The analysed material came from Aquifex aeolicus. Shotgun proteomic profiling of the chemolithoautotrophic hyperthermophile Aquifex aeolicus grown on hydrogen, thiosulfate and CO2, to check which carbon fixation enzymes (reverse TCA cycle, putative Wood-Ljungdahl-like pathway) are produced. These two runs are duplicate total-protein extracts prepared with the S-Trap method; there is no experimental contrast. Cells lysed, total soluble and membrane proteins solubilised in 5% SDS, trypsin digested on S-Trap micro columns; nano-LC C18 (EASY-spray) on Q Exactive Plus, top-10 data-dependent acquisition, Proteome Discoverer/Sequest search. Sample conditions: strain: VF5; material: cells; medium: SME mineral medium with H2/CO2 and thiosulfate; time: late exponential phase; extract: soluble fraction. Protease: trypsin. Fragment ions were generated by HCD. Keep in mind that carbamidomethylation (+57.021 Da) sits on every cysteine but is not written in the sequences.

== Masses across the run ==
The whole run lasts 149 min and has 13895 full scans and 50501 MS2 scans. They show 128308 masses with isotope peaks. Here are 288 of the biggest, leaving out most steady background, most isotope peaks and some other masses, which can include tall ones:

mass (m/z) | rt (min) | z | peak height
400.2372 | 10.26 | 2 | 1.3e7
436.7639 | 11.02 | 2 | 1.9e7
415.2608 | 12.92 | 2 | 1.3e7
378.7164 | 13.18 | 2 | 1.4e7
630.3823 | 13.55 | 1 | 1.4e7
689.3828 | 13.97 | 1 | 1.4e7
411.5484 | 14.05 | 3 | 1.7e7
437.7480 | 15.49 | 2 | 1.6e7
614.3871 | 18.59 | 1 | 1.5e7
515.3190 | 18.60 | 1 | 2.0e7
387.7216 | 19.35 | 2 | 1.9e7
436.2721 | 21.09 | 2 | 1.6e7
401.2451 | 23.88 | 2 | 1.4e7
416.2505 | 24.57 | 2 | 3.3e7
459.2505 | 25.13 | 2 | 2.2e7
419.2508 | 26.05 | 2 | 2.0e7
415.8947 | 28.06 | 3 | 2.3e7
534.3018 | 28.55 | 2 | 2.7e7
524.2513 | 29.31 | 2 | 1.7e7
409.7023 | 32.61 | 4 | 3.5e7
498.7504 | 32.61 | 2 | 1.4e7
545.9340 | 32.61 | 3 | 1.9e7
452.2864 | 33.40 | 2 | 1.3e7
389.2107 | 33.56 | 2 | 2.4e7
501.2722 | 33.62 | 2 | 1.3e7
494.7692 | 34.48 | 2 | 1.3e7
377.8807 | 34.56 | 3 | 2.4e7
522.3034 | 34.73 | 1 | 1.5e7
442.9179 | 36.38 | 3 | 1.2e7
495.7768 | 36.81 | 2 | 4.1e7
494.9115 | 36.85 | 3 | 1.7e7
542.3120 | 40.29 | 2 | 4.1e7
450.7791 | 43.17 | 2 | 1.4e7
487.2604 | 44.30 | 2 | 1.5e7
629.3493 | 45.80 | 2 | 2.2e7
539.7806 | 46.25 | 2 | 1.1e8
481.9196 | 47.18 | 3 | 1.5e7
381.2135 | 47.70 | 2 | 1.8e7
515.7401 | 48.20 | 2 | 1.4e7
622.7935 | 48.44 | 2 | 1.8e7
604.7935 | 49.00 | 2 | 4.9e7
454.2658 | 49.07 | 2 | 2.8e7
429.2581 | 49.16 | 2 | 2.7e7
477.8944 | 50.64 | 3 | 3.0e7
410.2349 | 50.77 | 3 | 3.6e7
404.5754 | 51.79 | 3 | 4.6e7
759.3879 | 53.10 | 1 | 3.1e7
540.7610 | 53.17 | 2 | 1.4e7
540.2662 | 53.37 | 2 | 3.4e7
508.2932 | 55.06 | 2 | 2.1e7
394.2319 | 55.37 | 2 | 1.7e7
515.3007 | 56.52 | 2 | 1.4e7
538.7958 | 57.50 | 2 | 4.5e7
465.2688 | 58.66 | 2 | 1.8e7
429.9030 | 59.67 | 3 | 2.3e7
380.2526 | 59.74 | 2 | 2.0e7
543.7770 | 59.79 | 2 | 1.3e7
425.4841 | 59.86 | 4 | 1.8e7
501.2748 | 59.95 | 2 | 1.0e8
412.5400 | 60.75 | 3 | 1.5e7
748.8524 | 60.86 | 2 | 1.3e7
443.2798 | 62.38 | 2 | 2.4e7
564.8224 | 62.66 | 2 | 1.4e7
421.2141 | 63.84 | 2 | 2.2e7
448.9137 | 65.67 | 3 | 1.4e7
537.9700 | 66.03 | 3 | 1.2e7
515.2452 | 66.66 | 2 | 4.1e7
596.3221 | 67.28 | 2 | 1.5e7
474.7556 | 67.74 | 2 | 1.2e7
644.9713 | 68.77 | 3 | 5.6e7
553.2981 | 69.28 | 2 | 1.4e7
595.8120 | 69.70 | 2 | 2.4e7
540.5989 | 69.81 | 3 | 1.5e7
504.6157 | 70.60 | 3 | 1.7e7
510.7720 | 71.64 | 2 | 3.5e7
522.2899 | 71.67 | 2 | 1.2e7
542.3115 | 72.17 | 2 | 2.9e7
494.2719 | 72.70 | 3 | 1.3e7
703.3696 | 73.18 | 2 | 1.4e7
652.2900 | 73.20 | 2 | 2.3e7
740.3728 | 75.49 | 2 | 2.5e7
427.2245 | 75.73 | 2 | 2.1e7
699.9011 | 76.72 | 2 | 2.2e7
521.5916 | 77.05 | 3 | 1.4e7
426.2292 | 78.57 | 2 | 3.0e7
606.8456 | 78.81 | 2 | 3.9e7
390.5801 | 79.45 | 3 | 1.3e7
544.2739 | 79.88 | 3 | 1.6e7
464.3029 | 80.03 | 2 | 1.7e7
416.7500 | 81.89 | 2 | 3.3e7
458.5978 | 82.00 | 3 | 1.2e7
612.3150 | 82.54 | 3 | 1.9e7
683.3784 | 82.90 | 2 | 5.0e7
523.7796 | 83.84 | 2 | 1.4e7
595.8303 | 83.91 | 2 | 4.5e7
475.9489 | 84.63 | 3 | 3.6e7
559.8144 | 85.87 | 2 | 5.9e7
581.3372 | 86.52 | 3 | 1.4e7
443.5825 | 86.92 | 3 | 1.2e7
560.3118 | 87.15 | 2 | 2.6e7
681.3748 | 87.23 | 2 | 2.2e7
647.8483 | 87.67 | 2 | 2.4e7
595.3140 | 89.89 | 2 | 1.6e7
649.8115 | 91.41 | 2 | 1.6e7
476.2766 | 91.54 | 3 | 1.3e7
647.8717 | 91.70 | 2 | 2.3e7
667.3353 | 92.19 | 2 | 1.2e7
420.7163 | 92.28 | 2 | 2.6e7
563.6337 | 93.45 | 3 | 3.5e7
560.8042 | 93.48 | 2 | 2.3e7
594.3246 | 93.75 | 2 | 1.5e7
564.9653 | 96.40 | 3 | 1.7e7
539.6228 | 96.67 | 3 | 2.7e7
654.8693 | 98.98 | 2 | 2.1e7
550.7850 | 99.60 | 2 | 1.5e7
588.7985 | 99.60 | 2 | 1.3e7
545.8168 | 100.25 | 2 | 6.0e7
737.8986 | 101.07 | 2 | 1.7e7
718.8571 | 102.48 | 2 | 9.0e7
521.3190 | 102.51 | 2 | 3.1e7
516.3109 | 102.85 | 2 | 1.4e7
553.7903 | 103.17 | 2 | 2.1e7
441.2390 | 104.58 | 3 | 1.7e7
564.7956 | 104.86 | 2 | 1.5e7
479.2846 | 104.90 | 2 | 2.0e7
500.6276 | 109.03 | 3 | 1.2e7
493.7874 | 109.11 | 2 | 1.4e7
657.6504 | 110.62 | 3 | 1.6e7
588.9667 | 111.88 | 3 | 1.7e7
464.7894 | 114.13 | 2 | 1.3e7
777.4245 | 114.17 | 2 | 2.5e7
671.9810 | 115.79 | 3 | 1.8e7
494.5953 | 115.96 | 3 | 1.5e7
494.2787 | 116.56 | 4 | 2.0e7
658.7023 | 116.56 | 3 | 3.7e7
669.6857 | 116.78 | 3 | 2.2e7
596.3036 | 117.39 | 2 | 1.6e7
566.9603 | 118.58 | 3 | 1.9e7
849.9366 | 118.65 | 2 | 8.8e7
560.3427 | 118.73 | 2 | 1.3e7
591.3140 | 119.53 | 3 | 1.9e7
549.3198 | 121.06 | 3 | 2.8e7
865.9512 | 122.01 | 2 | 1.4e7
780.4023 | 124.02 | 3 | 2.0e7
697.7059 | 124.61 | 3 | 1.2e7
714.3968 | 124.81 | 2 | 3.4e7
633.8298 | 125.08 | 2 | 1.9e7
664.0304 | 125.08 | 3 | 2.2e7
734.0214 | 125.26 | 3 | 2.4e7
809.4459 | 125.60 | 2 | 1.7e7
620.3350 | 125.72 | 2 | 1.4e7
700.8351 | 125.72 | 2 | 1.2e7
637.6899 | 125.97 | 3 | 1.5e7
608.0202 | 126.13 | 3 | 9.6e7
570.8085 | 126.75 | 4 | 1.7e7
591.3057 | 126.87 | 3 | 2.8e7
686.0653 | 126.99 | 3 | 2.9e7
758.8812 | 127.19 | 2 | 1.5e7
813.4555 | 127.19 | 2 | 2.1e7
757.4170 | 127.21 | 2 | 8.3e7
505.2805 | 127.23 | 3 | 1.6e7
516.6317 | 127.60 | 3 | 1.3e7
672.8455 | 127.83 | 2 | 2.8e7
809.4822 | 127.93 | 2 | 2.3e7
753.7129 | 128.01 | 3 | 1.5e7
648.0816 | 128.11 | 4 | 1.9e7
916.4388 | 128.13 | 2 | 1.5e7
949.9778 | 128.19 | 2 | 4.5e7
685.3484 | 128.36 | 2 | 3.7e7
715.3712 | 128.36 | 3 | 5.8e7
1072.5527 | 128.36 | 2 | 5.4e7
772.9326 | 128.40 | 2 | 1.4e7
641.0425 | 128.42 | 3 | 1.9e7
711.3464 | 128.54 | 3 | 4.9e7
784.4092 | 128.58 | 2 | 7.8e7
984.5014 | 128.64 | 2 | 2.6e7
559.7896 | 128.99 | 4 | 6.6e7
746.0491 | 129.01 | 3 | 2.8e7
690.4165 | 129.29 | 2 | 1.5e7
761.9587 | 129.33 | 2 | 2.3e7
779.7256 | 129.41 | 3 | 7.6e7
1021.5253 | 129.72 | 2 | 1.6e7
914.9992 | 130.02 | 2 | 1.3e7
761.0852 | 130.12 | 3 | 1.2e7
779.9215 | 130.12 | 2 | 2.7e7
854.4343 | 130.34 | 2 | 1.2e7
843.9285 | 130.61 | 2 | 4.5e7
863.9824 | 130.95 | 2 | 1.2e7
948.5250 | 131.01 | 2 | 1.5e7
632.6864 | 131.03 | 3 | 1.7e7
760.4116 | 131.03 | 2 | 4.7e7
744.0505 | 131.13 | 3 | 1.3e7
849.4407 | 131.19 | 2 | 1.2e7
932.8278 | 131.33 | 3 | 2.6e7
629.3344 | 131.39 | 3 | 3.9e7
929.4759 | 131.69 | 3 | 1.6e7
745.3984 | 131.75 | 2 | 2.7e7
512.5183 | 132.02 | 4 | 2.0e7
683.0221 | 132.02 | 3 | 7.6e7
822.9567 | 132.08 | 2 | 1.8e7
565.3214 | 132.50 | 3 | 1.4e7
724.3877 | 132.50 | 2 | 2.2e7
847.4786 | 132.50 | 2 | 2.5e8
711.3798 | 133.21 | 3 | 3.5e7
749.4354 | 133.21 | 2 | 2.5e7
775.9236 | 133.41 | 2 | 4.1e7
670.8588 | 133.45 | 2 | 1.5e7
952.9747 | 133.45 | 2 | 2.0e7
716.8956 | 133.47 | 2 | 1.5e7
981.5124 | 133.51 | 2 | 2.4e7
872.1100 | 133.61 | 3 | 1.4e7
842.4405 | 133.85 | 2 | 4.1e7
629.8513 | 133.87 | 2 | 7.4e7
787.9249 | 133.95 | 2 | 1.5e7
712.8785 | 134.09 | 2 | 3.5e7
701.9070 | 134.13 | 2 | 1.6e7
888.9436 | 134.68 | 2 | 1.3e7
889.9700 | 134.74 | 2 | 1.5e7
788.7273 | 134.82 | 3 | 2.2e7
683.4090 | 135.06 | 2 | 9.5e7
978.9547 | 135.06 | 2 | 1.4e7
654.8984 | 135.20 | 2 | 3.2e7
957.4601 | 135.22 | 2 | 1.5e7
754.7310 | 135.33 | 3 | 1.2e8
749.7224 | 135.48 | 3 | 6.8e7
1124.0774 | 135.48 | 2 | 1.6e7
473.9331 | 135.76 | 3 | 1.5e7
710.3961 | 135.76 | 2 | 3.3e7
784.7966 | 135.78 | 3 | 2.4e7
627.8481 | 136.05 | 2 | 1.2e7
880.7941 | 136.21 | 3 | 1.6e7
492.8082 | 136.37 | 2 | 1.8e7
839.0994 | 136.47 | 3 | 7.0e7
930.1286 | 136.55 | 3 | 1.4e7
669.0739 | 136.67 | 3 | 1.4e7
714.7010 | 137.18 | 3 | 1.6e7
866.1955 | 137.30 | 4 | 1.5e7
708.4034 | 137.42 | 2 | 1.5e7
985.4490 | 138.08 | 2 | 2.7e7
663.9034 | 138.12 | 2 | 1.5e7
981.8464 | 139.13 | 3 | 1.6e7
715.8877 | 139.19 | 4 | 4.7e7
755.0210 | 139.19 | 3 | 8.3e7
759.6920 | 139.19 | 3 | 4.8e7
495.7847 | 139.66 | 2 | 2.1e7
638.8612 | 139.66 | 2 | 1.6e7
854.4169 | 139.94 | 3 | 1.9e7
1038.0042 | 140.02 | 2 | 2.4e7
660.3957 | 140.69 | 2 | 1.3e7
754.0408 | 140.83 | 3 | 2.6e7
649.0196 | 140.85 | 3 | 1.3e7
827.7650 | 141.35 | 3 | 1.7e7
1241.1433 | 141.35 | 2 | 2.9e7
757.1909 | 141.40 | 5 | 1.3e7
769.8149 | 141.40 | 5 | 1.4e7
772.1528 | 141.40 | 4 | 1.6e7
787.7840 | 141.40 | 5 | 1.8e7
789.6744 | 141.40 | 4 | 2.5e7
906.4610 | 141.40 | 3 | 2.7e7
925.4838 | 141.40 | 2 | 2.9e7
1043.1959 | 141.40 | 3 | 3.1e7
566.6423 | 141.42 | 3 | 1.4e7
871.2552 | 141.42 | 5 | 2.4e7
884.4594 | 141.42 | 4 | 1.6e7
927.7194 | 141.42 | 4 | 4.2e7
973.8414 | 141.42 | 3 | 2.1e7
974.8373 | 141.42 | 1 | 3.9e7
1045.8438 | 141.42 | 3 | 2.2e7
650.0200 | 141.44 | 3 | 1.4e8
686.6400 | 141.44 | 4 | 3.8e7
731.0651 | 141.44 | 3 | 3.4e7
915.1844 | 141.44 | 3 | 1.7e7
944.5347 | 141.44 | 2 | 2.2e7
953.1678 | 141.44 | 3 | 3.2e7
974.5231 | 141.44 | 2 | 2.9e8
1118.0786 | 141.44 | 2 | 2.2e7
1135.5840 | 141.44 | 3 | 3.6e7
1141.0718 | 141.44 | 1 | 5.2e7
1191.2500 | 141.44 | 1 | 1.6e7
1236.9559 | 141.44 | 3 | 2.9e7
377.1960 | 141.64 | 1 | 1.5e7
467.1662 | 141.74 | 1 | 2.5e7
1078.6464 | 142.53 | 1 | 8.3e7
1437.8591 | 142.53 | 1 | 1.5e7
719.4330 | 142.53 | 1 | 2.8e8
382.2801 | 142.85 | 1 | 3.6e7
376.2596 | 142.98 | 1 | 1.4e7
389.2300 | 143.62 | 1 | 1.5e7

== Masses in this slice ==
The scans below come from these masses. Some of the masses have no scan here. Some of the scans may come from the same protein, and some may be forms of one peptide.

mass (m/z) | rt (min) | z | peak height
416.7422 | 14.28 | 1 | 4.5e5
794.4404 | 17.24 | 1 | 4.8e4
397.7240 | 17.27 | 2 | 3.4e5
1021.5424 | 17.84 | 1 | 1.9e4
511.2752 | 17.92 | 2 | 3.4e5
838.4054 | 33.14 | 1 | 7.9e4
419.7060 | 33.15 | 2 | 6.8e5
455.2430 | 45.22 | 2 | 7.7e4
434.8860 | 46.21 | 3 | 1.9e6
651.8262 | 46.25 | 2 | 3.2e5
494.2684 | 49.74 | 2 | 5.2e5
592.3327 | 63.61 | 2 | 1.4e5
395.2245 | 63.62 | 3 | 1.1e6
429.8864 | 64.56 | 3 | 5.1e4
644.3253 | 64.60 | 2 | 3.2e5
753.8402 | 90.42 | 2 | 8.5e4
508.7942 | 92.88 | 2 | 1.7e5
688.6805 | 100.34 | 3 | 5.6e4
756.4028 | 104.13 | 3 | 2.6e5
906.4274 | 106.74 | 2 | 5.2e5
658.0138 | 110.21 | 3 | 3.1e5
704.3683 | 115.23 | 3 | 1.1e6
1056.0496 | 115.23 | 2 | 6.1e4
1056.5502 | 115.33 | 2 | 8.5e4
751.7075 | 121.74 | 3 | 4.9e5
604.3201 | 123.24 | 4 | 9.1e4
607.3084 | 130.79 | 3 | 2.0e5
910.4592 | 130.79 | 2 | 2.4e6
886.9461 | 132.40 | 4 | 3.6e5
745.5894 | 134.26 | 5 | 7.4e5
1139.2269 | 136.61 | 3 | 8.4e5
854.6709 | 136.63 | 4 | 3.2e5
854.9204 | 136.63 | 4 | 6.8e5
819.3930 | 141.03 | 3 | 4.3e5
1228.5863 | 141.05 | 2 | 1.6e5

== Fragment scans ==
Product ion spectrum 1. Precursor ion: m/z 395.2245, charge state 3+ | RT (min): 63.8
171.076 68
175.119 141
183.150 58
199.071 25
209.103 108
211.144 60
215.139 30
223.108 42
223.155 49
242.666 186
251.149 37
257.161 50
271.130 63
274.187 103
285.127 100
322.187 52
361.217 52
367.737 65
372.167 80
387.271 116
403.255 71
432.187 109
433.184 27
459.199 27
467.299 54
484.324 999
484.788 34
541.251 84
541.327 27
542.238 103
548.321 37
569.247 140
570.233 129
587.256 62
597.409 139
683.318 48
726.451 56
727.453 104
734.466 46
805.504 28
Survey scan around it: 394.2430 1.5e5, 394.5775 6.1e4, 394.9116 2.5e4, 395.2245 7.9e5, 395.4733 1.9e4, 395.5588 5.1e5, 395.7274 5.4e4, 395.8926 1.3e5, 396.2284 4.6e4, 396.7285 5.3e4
Interpreted peaks: y1 = 175.119, y2 = 274.187, y3 = 387.271, y4 = 484.324, y4++ = 242.666, y5 = 597.409, y6 = 734.466, y6++ = 367.737, y7 = 805.504, y7++ = 403.255, y8++ = 484.788, b5 = 587.256, y2-NH3 = 257.161, y4-NH3 = 467.299, b2-NH3 = 199.071, b4-H2O = 432.187, b5-H2O = 569.247, b5-NH3 = 570.233, b5-H2O++ = 285.127, b6-NH3 = 683.318, IP-CO internal = 183.150, AH internal = 209.103, IP internal = 211.144, HI-CO internal = 223.155, HI internal = 251.149, AHI internal = 322.187, YAH internal = 372.167, SYAH internal = 459.199
Best match: QSYAHIPIVR
Certainty: 99%
Source protein: TldD protein (tldD, O67819)

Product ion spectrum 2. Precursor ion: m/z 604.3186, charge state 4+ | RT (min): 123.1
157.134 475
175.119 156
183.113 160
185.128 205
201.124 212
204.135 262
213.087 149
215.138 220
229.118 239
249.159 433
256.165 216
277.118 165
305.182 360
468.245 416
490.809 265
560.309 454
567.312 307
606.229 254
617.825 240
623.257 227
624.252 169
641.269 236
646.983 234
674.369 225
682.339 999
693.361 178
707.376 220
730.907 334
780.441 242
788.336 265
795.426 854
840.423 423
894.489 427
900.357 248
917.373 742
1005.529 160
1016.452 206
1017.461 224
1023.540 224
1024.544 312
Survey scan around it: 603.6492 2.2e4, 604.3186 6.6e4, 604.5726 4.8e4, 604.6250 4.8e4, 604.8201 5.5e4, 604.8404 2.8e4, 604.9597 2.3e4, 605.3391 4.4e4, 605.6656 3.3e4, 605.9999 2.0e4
Interpreted peaks: y1 = 175.119, y9++ = 560.309, y10++ = 617.825, y11++ = 674.369, y12++ = 730.907, y13++ = 780.441, y17++ = 1005.529, a2 = 249.159
Best match: YIQGYTEVLIDPDKESLKFR
Certainty: 90%
Source protein: TldD protein (tldD, O67819)

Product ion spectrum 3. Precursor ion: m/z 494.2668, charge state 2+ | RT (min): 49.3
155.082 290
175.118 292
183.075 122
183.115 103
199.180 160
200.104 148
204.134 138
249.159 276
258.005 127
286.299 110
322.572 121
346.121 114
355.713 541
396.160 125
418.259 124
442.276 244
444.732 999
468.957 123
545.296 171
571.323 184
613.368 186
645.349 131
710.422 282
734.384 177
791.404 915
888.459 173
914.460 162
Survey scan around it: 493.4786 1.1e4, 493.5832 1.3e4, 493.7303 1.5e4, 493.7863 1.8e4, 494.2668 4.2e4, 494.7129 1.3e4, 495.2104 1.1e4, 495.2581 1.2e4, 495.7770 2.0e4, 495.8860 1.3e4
Interpreted peaks: none
Best match: unknown

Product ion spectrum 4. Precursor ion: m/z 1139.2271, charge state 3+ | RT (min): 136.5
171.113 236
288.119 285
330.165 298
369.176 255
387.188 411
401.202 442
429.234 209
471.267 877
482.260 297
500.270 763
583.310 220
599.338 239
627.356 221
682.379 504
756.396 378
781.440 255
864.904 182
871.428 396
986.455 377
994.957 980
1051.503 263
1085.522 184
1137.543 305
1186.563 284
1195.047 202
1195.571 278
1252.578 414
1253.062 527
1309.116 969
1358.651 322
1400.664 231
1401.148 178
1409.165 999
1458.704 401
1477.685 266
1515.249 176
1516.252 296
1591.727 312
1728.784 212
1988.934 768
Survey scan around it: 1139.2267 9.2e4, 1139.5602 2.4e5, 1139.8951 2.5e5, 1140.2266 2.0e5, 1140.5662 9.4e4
Interpreted peaks: y4 = 471.267, y6 = 627.356, y7 = 756.396, y8 = 871.428, y9 = 986.455, y10 = 1085.522, y11 = 1186.563, y14 = 1477.685, y15 = 1591.727, y16 = 1728.784, y16++ = 864.904, y18 = 1988.934, y18++ = 994.957, y19++ = 1051.503, y21++ = 1137.543, y22++ = 1195.047, y23++ = 1252.578, y24++ = 1309.116, y25++ = 1358.651, y26++ = 1409.165, y27++ = 1458.704, y28++ = 1515.249, b2 = 171.113, b4 = 387.188, b5 = 500.270, b6 = 599.338, y26-NH3++ = 1400.664, b4-H2O = 369.176, b5-H2O = 482.260, b7-H2O = 682.379, b8-H2O = 781.440, ASE internal = 288.119, SEL internal = 330.165, ASEL internal = 401.202, SELV internal = 429.234
Best match: VASELVTVIDDATLPYHNGSFTVDDEGVPAQR
Certainty: 99%
Source protein: TldD protein (tldD, O67819)

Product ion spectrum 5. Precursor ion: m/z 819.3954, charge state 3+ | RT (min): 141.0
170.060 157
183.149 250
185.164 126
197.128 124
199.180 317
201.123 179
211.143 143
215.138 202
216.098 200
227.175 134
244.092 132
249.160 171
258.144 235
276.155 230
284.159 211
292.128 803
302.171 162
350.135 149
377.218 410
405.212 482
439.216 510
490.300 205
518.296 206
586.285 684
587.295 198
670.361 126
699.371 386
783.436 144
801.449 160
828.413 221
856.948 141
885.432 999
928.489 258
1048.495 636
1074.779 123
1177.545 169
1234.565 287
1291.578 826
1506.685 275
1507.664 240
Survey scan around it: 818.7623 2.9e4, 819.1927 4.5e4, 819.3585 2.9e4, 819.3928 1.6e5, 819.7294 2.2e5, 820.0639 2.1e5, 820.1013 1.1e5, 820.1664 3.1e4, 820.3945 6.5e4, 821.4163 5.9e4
Interpreted peaks: y2 = 276.155, y3 = 439.216, y4 = 586.285, y5 = 699.371, y6 = 828.413, y7 = 885.432, y8 = 1048.495, y9 = 1177.545, y10 = 1234.565, y11 = 1291.578, y13 = 1506.685, b3 = 292.128, b4 = 405.212, b5 = 518.296, y2-H2O = 258.144, b8-H2O = 801.449, a4 = 377.218, a5 = 490.300, TL-H2O internal = 197.128, IL-CO internal = 199.180, LS internal = 201.123, TL internal = 215.138, SQ internal = 216.098, IL internal = 227.175, GGE internal = 244.092, LST-H2O internal = 284.159, LST internal = 302.171, GEY internal = 350.135
Best match: AGYILSTLMSQGGEYGEIFYEK
Certainty: 99%
Source protein: TldD protein (tldD, O67819)

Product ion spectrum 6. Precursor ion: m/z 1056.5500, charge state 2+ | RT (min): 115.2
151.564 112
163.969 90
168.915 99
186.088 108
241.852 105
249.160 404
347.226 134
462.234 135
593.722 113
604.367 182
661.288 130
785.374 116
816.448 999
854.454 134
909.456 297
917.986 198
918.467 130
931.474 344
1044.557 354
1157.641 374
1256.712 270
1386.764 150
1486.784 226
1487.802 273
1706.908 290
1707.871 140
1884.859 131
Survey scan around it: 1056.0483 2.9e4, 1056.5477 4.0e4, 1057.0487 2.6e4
Interpreted peaks: y3 = 347.226, y5 = 604.367, y7 = 816.448, y8 = 931.474, y9 = 1044.557, y10 = 1157.641, y11 = 1256.712, y13 = 1486.784, y16++ = 917.986, b4 = 462.234, y16-NH3++ = 909.456, a2 = 249.160, QG internal = 186.088
Best match: YIQGYTEVLIDPDKESLK picked at isotope +1
Certainty: 99%
Source protein: TldD protein (tldD, O67819)

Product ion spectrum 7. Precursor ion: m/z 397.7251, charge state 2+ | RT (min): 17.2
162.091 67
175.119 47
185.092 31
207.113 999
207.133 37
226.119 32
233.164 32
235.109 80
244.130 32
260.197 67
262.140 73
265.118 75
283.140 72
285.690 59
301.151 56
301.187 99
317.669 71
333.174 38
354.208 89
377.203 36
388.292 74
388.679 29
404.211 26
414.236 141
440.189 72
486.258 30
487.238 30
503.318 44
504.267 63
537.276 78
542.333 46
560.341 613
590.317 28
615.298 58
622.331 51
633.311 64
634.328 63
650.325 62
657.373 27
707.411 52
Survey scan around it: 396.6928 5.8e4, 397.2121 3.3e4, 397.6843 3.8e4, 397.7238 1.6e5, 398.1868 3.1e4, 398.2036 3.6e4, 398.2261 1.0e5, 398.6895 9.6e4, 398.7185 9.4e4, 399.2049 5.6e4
Interpreted peaks: y2 = 260.197, y3 = 388.292, y4 = 503.318, y5 = 560.341, y6 = 707.411, y6++ = 354.208, b2 = 235.109, y5-H2O = 542.333, a2 = 207.113, DK internal = 244.130, GDK internal = 301.151, GDKI internal = 414.236
Best match: SFGDKIK
Certainty: 99%
Source protein: TldD protein (tldD, O67819)

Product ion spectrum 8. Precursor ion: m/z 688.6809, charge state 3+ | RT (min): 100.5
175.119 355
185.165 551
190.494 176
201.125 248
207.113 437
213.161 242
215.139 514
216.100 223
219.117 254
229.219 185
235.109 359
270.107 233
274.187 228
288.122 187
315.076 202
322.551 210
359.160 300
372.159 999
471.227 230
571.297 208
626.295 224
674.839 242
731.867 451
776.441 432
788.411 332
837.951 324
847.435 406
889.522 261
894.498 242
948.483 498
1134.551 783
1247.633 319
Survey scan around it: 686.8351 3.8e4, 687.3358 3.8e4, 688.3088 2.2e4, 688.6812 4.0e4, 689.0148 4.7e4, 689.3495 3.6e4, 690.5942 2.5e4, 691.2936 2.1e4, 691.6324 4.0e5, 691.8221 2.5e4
Interpreted peaks: y1 = 175.119, y7 = 847.435, y8 = 948.483, y10 = 1134.551, y11 = 1247.633, y12++ = 674.839, y13++ = 731.867, y14++ = 788.411, y15++ = 837.951, b3-H2O = 372.159, b4-H2O = 471.227, a2 = 215.139, VI-CO internal = 185.165, VI internal = 213.161, NT internal = 216.100
Best match: EIM(+15.99)VINTLGETAEDTQKR
Certainty: 99%
Source protein: TldD protein (tldD, O67819)
Probably co-isolated: ATDAQIGALVMGTK (2+), giving b3 = 288.122, b4 = 359.160, y8 = 776.441, y9 = 889.522

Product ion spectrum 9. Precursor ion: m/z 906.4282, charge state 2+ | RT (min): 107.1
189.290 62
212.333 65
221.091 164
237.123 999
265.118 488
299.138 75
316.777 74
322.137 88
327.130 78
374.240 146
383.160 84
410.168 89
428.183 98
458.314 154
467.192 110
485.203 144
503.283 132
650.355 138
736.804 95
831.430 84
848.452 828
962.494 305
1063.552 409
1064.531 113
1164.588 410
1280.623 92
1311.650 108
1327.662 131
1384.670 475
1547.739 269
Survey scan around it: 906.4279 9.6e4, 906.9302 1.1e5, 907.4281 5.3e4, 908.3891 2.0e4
Interpreted peaks: y3 = 374.240, y4 = 503.283, y5 = 650.355, y7 = 848.452, y8 = 962.494, y9 = 1063.552, y10 = 1164.588, y11 = 1327.662, y12 = 1384.670, y13 = 1547.739, b2 = 265.118, b3 = 428.183, b4 = 485.203, y7-NH3 = 831.430, b3-H2O = 410.168, b4-H2O = 467.192, a2 = 237.123, YG internal = 221.091, GYT internal = 322.137
Best match: TYYGYTTNPTFENLK
Certainty: 99%
Source protein: TldD protein (tldD, O67819)

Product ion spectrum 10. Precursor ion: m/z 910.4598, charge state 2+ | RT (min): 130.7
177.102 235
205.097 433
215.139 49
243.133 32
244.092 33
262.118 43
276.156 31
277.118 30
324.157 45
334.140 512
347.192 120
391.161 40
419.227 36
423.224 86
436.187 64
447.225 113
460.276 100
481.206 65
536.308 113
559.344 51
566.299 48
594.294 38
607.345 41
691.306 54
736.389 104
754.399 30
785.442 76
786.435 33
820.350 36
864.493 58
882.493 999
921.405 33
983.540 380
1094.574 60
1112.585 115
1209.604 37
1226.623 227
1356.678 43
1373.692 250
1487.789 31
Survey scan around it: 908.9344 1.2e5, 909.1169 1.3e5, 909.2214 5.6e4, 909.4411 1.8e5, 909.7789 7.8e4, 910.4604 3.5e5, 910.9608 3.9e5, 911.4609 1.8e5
Interpreted peaks: y2 = 276.156, y3 = 347.192, y4 = 460.276, y5 = 559.344, y7 = 785.442, y8 = 882.493, y9 = 983.540, y10 = 1112.585, y11 = 1226.623, y12 = 1373.692, b2 = 205.097, b3 = 334.140, b4 = 447.225, b5 = 594.294, y10-H2O = 1094.574, y11-NH3 = 1209.604, y12-NH3 = 1356.678, b6-NH3 = 691.306, b7-NH3 = 820.350, b8-NH3 = 921.405, a2 = 177.102, a4 = 419.227, a5 = 566.299, EI-CO internal = 215.139, EI internal = 243.133, NE internal = 244.092, FN internal = 262.118, FE internal = 277.118, PPE internal = 324.157, FNE internal = 391.161, PPEV internal = 423.224, PPEVI internal = 536.308, PPEVIA internal = 607.345
Best match: GFEIFNETPPEVIAEK
Certainty: 99%
Source protein: TldD protein (tldD, O67819)

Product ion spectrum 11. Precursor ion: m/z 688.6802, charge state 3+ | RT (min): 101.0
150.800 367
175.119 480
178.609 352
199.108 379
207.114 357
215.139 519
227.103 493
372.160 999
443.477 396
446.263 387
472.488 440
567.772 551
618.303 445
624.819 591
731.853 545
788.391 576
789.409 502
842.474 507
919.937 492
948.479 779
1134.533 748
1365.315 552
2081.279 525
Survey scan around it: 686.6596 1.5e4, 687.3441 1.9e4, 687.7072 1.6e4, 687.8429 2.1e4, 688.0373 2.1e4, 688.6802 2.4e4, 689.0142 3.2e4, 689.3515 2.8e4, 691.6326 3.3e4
Same precursor as scan 8. The peaks in common include scan 8's y1, y8, y10 and y13++.
Interpreted peaks: y1 = 175.119, y8 = 948.479, y10 = 1134.533, y10++ = 567.772, y13++ = 731.853, y14++ = 788.391, b3-H2O = 372.160, a2 = 215.139
Best match: EIM(+15.99)VINTLGETAEDTQKR
Certainty: 90%
Source protein: TldD protein (tldD, O67819)

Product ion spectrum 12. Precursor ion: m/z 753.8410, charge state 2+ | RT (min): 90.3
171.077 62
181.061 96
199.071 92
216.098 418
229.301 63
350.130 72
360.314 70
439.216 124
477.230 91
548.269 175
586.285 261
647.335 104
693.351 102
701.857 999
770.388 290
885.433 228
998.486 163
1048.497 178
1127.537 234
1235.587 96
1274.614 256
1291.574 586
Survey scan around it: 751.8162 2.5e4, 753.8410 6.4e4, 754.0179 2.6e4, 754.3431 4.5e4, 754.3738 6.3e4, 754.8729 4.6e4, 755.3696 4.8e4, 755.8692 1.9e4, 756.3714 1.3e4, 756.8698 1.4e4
Relative to scan 5, the neutral mass is about 949.50 Da lighter. Recurring here: scan 5's y3, y4, y7, y8 and y11.
Interpreted peaks: y3 = 439.216, y4 = 586.285, y7 = 885.433, y8 = 1048.497, y11 = 1291.574, b2 = 216.098, b2-NH3 = 199.071
Best match: SQGGEYGEIFYEK
Certainty: 90%
Source protein: TldD protein (tldD, O67819)

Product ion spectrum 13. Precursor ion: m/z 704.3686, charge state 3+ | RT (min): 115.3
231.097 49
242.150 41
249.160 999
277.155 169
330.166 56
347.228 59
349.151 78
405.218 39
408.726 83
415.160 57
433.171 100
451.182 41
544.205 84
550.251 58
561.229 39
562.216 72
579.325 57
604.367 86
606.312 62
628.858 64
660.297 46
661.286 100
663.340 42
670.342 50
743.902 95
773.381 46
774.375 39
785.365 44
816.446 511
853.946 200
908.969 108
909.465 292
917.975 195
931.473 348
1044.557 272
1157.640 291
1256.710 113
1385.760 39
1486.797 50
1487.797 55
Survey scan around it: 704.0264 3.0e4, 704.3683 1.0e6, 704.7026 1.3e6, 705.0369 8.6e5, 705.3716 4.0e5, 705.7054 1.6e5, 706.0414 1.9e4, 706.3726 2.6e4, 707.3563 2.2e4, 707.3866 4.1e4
Against scan 2, the neutral mass is about 303.16 Da lighter. Moved by the same mass, divided by the ion's charge: scan 2's y9++ to 408.726 (y7++ here), y12++ to 579.325 (y10++ here), y13++ to 628.858 (y11++ here), y17++ to 853.946 (y15++ here).
Interpreted peaks: y3 = 347.228, y5 = 604.367, y7 = 816.446, y7++ = 408.726, y8 = 931.473, y9 = 1044.557, y10 = 1157.640, y10++ = 579.325, y11 = 1256.710, y11++ = 628.858, y12 = 1385.760, y13 = 1486.797, y13++ = 743.902, y15++ = 853.946, y16++ = 917.975, b2 = 277.155, b3 = 405.218, y16-H2O++ = 908.969, y16-NH3++ = 909.465, a2 = 249.160, TE internal = 231.097, IQ internal = 242.150, TEV internal = 330.166, QGY internal = 349.151, GYTE internal = 451.182, PDKESL internal = 670.342, y13 M+1 = 1487.797
Best match: YIQGYTEVLIDPDKESLK
Certainty: 99%
Source protein: TldD protein (tldD, O67819)

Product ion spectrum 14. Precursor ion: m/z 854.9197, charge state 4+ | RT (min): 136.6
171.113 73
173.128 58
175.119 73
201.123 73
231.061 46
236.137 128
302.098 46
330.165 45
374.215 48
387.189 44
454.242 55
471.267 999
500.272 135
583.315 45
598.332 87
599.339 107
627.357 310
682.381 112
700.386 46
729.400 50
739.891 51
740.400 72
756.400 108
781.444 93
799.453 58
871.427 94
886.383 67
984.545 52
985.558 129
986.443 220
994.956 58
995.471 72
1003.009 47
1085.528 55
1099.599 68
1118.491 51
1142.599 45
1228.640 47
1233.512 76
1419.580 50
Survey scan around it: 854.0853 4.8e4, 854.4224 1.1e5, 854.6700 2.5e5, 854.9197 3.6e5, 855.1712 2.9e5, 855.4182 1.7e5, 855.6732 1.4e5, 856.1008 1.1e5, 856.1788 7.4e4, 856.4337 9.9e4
Interpreted peaks: y1 = 175.119, y3 = 374.215, y4 = 471.267, y4++ = 236.137, y6 = 627.357, y7 = 756.400, y8 = 871.427, y10 = 1085.528, y18++ = 994.956, b2 = 171.113, b4 = 387.189, b5 = 500.272, b6 = 599.339, b7 = 700.386, b8 = 799.453, b11 = 1142.599, y4-NH3 = 454.242, b7-H2O = 682.381, b8-H2O = 781.444, VT-CO internal = 173.128, VT internal = 201.123, DD internal = 231.061, DDA internal = 302.098, SEL internal = 330.165
Best match: VASELVTVIDDATLPYHNGSFTVDDEGVPAQR picked at isotope +1
Certainty: 80%
Other possibilities: VASELVTVIDDATLPYHN(+0.98)GSFTVDDEGVPAQR [15%]
Source protein: TldD protein (tldD, O67819)

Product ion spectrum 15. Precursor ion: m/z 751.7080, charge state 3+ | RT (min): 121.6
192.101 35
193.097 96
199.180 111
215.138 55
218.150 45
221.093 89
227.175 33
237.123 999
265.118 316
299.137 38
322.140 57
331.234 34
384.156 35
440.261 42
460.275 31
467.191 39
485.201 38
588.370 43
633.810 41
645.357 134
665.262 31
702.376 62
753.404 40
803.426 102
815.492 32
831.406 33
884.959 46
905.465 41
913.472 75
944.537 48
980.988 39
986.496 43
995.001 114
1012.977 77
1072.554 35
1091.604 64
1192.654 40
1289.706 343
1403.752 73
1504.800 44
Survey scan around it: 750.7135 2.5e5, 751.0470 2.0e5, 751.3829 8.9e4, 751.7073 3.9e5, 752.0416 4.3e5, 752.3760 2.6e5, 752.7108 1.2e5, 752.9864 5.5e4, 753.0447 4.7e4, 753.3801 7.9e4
Relative to scan 9, this peptide measures about 441.26 Da heavier. Recurring here: scan 9's b2 and b4. Moved by the same mass: that scan's y3 to 815.492 (y7 here), y4 to 944.537 (y8 here), y5 to 1091.604 (y9 here), y7 to 1289.706 (y11 here), y8 to 1403.752 (y12 here).
Interpreted peaks: y2 = 218.150, y3 = 331.234, y4 = 460.275, y5 = 588.370, y7 = 815.492, y8 = 944.537, y9 = 1091.604, y10 = 1192.654, y11 = 1289.706, y11++ = 645.357, y12 = 1403.752, y12++ = 702.376, y13 = 1504.800, y14++ = 803.426, y15++ = 884.959, y16++ = 913.472, y17++ = 995.001, b2 = 265.118, b4 = 485.201, y17-NH3++ = 986.496, b4-H2O = 467.191, a2 = 237.123, YG-CO internal = 193.097, YG internal = 221.093, GYT internal = 322.140, YYG internal = 384.156
Best match: TYYGYTTNPTFENLKELAK
Certainty: 99%
Source protein: TldD protein (tldD, O67819)

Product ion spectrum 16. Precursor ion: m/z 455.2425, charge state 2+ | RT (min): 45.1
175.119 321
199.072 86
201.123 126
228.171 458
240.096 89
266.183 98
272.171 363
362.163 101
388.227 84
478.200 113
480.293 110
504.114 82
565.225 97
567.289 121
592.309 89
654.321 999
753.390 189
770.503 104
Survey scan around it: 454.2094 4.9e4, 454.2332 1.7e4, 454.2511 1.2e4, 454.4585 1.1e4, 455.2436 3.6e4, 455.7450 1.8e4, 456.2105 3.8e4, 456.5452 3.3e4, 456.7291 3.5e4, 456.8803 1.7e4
Interpreted peaks: none
Best match: no confident match

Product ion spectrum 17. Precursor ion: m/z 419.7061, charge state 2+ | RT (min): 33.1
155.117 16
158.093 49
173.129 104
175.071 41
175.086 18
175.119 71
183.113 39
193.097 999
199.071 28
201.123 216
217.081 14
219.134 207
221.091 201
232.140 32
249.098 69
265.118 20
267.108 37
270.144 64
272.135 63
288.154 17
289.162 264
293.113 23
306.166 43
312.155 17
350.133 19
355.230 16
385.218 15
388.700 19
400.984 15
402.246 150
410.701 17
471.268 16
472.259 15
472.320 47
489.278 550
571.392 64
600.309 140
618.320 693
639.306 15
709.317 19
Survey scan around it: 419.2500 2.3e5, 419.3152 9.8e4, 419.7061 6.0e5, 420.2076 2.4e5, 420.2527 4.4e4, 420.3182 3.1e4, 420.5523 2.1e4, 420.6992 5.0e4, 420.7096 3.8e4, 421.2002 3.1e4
Interpreted peaks: y1 = 175.119, y2 = 232.140, y3 = 289.162, y4 = 402.246, y5 = 489.278, y6 = 618.320, b2 = 221.091, b3 = 350.133, y1-NH3 = 158.093, y3-NH3 = 272.135, y4-NH3 = 385.218, y5-H2O = 471.268, y6-H2O = 600.309, a2 = 193.097, parent-H2O++ = 410.701, SL-CO internal = 173.129, SL-H2O internal = 183.113, ES-H2O internal = 199.071, SL internal = 201.123, ES internal = 217.081, YE-CO internal = 265.118, YE internal = 293.113
Best match: GYESLGGR
Certainty: 99%
Source protein: TldD protein (tldD, O67819)

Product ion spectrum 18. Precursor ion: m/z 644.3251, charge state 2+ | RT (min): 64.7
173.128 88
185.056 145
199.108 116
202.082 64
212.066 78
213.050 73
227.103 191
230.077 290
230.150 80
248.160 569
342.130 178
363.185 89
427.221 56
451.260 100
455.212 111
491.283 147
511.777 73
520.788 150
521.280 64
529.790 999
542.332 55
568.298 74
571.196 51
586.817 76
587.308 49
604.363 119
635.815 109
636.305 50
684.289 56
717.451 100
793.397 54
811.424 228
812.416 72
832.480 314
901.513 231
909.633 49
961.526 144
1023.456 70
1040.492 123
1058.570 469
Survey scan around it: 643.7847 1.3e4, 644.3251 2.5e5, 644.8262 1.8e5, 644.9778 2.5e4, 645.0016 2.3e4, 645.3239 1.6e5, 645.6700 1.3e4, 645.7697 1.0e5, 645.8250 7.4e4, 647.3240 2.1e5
Interpreted peaks: y2 = 248.160, y3 = 363.185, y4 = 491.283, y5 = 604.363, y6 = 717.451, y7 = 832.480, y8 = 961.526, y9 = 1058.570, y9++ = 529.790, y10++ = 586.817, b2 = 230.077, b5 = 571.196, b6 = 684.289, b9 = 1040.492, y2-H2O = 230.150, y9-H2O++ = 520.788, y9-NH3++ = 521.280, b2-H2O = 212.066, b2-NH3 = 213.050, b9-NH3 = 1023.456, a2 = 202.082, parent-NH3++ = 635.815, PE-CO internal = 199.108, PE internal = 227.103, PED internal = 342.130, PEDI internal = 455.212, PEDII internal = 568.298
Best match: DNPEDIIKDTK
Certainty: 99%
Source protein: TldD protein (tldD, O67819)

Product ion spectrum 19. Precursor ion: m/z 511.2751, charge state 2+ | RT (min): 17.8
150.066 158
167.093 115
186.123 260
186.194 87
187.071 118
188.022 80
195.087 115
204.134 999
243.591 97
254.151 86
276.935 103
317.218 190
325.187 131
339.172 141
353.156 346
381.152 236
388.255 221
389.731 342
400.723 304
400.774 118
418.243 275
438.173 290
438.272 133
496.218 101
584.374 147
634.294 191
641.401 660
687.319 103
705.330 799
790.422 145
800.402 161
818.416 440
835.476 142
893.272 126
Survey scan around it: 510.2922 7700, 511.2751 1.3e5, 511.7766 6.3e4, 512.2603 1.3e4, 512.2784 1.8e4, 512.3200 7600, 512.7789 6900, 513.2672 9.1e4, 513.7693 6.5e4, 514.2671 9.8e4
Interpreted peaks: y2 = 204.134, y3 = 317.218, y4 = 388.255, y6 = 584.374, y7 = 641.401, y8++ = 389.731, y9 = 835.476, y9++ = 418.243, b2 = 187.071, b4 = 381.152, b5 = 438.173, b7 = 634.294, b8 = 705.330, b9 = 818.416, y2-H2O = 186.123, b8-H2O = 687.319, b9-H2O = 800.402, a4 = 353.156, a9 = 790.422, GH-CO internal = 167.093, GH internal = 195.087, GPV internal = 254.151, GPVA internal = 325.187, PVAIG internal = 438.272
Best match: GEGHGPVAIGK
Certainty: 99%
Source protein: TldD protein (tldD, O67819)

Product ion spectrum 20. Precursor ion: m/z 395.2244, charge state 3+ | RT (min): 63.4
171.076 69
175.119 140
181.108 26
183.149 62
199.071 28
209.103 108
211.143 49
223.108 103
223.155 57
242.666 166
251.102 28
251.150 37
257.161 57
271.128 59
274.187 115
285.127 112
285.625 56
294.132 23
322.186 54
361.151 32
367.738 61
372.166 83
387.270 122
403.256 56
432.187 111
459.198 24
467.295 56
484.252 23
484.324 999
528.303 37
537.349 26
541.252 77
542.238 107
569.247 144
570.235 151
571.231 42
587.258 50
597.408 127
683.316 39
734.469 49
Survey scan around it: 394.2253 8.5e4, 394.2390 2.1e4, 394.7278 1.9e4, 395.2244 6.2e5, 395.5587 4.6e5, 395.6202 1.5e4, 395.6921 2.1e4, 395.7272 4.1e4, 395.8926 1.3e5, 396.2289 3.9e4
The same precursor as scan 1 and at about the same time. Shared peaks include scan 1's y2, y3, y4, y4++, y5, y6, y6++ and y7++.
Interpreted peaks: y1 = 175.119, y2 = 274.187, y3 = 387.270, y4 = 484.324, y4++ = 242.666, y5 = 597.408, y6 = 734.469, y6++ = 367.738, y7++ = 403.256, y9++ = 528.303, b5 = 587.258, b5++ = 294.132, y2-NH3 = 257.161, y4-NH3 = 467.295, b2-NH3 = 199.071, b3-H2O = 361.151, b4-H2O = 432.187, b5-H2O = 569.247, b5-NH3 = 570.235, b5-H2O++ = 285.127, b6-NH3 = 683.316, AH-CO internal = 181.108, IP-CO internal = 183.149, AH internal = 209.103, IP internal = 211.143, SY-CO internal = 223.108, HI-CO internal = 223.155, SY internal = 251.102, HI internal = 251.150, AHI internal = 322.186, YAH internal = 372.166, SYAH internal = 459.198
Best match: QSYAHIPIVR
Certainty: 99%
Source protein: TldD protein (tldD, O67819)

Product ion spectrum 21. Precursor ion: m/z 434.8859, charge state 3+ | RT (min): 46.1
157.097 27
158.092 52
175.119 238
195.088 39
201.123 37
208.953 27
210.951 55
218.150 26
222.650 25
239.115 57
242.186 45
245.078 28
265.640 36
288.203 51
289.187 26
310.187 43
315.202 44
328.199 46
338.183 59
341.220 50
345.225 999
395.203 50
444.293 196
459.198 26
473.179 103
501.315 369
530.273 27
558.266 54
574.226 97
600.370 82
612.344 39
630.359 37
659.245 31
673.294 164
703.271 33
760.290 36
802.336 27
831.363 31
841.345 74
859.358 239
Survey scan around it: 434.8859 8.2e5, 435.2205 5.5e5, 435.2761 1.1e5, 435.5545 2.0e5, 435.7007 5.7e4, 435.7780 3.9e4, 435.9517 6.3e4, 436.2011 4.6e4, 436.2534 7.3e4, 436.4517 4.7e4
Interpreted peaks: y1 = 175.119, y2 = 288.203, y3 = 345.225, y4 = 444.293, y4++ = 222.650, y5 = 501.315, y6 = 630.359, b2 = 201.123, b3 = 338.183, b4 = 395.203, b5 = 558.266, b6 = 673.294, b7 = 802.336, b8 = 859.358, y1-NH3 = 158.092, y3-NH3 = 328.199, y6-H2O = 612.344, b8-H2O = 841.345, a3 = 310.187, a5 = 530.273, a8 = 831.363, GV internal = 157.097, HG internal = 195.088, TH internal = 239.115, DE internal = 245.078, THGY internal = 459.198, HGYD internal = 473.179
Best match: VTHGYDEGVGLR
Certainty: 99%
Source protein: TldD protein (tldD, O67819)

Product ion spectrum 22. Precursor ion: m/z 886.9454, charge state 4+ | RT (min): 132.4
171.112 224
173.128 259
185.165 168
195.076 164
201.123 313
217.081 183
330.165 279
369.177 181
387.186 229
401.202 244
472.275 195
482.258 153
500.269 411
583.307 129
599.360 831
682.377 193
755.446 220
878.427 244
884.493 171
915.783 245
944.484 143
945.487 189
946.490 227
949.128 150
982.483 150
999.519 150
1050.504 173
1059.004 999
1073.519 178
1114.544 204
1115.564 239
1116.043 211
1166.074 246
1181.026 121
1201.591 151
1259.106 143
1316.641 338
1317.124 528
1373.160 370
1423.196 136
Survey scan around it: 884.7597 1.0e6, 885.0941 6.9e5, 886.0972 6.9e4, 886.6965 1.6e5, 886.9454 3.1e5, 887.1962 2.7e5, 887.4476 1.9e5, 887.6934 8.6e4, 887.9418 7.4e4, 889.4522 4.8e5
Interpreted peaks: y5 = 599.360, y7 = 755.446, y8 = 884.493, y9 = 999.519, y10 = 1114.544, y19++ = 1059.004, y22++ = 1201.591, y23++ = 1259.106, y25++ = 1373.160, y25+++ = 915.783, y27+++ = 982.483, b2 = 171.112, b4 = 387.186, b5 = 500.269, b21++ = 1115.564, b22++ = 1166.074, y19-NH3++ = 1050.504, b4-H2O = 369.177, b5-H2O = 482.258, b7-H2O = 682.377, a5 = 472.275, VT-CO internal = 173.128, VT internal = 201.123, SE internal = 217.081, SEL internal = 330.165, ASEL internal = 401.202
Best match: VASELVTVIDDATLPYHNGSFTVDDEGVPAQRK picked at isotope +1
Certainty: 99%
Source protein: TldD protein (tldD, O67819)

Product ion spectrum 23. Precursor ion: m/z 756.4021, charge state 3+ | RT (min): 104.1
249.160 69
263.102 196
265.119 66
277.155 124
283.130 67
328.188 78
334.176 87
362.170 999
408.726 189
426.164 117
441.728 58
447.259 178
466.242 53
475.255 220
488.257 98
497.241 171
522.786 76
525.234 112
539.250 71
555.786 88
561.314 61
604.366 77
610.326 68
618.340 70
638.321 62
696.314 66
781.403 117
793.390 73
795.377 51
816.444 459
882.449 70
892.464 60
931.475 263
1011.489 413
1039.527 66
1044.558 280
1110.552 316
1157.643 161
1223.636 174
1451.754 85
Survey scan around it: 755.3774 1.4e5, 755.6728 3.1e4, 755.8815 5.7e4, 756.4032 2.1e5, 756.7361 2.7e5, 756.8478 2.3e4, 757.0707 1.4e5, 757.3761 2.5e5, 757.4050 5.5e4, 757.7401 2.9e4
Relative to scan 13, this peptide measures about 156.10 Da heavier. Shared peaks include that scan's y5, y7, y7++, y8, y9 and y10. Moved by the same mass: that scan's b3 to 561.314 (b4 here).
Interpreted peaks: y5 = 604.366, y7 = 816.444, y7++ = 408.726, y8 = 931.475, y8++ = 466.242, y9 = 1044.558, y9++ = 522.786, y10 = 1157.643, b4 = 561.314, b5 = 618.340, b6 = 781.403, b7 = 882.449, b7++ = 441.728, b8 = 1011.489, b9 = 1110.552, b9++ = 555.786, b10 = 1223.636, b12 = 1451.754, b8-H2O++ = 497.241, YI-CO internal = 249.160, YT internal = 265.119, YI internal = 277.155
Best match: RYIQGYTEVLIDPDKESLK
Certainty: 99%
Source protein: TldD protein (tldD, O67819)

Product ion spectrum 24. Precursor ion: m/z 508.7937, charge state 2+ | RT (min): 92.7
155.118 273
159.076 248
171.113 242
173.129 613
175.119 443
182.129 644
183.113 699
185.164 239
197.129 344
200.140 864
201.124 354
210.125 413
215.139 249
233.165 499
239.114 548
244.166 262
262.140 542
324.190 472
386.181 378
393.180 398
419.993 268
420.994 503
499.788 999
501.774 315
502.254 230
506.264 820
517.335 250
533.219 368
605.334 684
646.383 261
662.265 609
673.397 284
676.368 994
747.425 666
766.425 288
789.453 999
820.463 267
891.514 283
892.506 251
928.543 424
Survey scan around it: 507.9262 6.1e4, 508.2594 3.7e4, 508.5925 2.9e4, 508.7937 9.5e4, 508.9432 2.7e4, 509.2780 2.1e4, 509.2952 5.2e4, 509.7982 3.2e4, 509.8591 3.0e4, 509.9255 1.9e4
Interpreted peaks: y2 = 262.140, y3 = 393.180, y4 = 506.264, y5 = 605.334, y6 = 676.368, y7 = 789.453, b2-H2O = 210.125, b3-NH3 = 324.190, a2 = 200.140, parent-H2O++ = 499.788
Best match: QVLAVLMDK
Certainty: 99%
Source protein: TldD protein (tldD, O67819)
Probably co-isolated: THFM(+15.99)EITETGLVK (3+), giving b2 = 239.114, b3 = 386.181, y5 = 517.335, b4 = 533.219, b5 = 662.265, y7 = 747.425

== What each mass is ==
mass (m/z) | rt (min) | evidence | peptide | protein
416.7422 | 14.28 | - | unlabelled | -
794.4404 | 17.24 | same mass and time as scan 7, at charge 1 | SFGDKIK | tldD
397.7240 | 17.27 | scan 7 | SFGDKIK | tldD
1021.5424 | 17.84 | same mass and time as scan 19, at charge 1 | GEGHGPVAIGK | tldD
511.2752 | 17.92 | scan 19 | GEGHGPVAIGK | tldD
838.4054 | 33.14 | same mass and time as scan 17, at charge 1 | GYESLGGR | tldD
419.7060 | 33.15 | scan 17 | GYESLGGR | tldD
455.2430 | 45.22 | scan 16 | unlabelled | -
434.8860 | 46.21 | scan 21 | VTHGYDEGVGLR | tldD
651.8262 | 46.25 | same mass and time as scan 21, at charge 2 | VTHGYDEGVGLR | tldD
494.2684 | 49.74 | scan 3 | unlabelled | -
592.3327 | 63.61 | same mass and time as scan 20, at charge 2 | QSYAHIPIVR | tldD
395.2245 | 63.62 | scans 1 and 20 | QSYAHIPIVR | tldD
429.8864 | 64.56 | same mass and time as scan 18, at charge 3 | DNPEDIIKDTK | tldD
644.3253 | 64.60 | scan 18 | DNPEDIIKDTK | tldD
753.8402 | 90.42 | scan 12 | SQGGEYGEIFYEK | tldD
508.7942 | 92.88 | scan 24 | QVLAVLMDK | tldD
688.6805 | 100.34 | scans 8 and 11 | EIM(+15.99)VINTLGETAEDTQKR | tldD
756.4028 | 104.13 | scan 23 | RYIQGYTEVLIDPDKESLK | tldD
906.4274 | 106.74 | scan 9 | TYYGYTTNPTFENLK | tldD
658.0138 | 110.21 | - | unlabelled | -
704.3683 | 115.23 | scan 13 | YIQGYTEVLIDPDKESLK | tldD
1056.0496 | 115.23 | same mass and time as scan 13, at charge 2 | YIQGYTEVLIDPDKESLK | tldD
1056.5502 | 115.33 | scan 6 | YIQGYTEVLIDPDKESLK picked at isotope +1 | tldD
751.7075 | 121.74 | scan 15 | TYYGYTTNPTFENLKELAK | tldD
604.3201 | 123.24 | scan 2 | YIQGYTEVLIDPDKESLKFR | tldD
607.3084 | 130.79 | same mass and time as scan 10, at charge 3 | GFEIFNETPPEVIAEK | tldD
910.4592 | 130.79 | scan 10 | GFEIFNETPPEVIAEK | tldD
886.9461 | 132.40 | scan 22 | VASELVTVIDDATLPYHNGSFTVDDEGVPAQRK picked at isotope +1 | tldD
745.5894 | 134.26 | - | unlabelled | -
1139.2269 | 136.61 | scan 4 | VASELVTVIDDATLPYHNGSFTVDDEGVPAQR | tldD
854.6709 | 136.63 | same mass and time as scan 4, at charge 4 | VASELVTVIDDATLPYHNGSFTVDDEGVPAQR | tldD
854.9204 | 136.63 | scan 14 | VASELVTVIDDATLPYHNGSFTVDDEGVPAQR picked at isotope +1 (uncertain) | tldD
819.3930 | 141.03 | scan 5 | AGYILSTLMSQGGEYGEIFYEK | tldD
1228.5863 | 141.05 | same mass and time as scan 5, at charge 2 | AGYILSTLMSQGGEYGEIFYEK | tldD

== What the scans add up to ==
- Scans 1, 2, 4, 5, 6, 7, 8, 9, 10, 11, 12, 13, 14, 15, 17, 18, 19, 20, 21, 22, 23 and 24: 18 peptides of TldD protein (tldD, O67819). These scans cover residues 6-27, 43-54, 61-79, 84-115, 128-143, 146-163, 181-188, 190-205, 265-297, 329-338 and 349-359 of its 404 residues.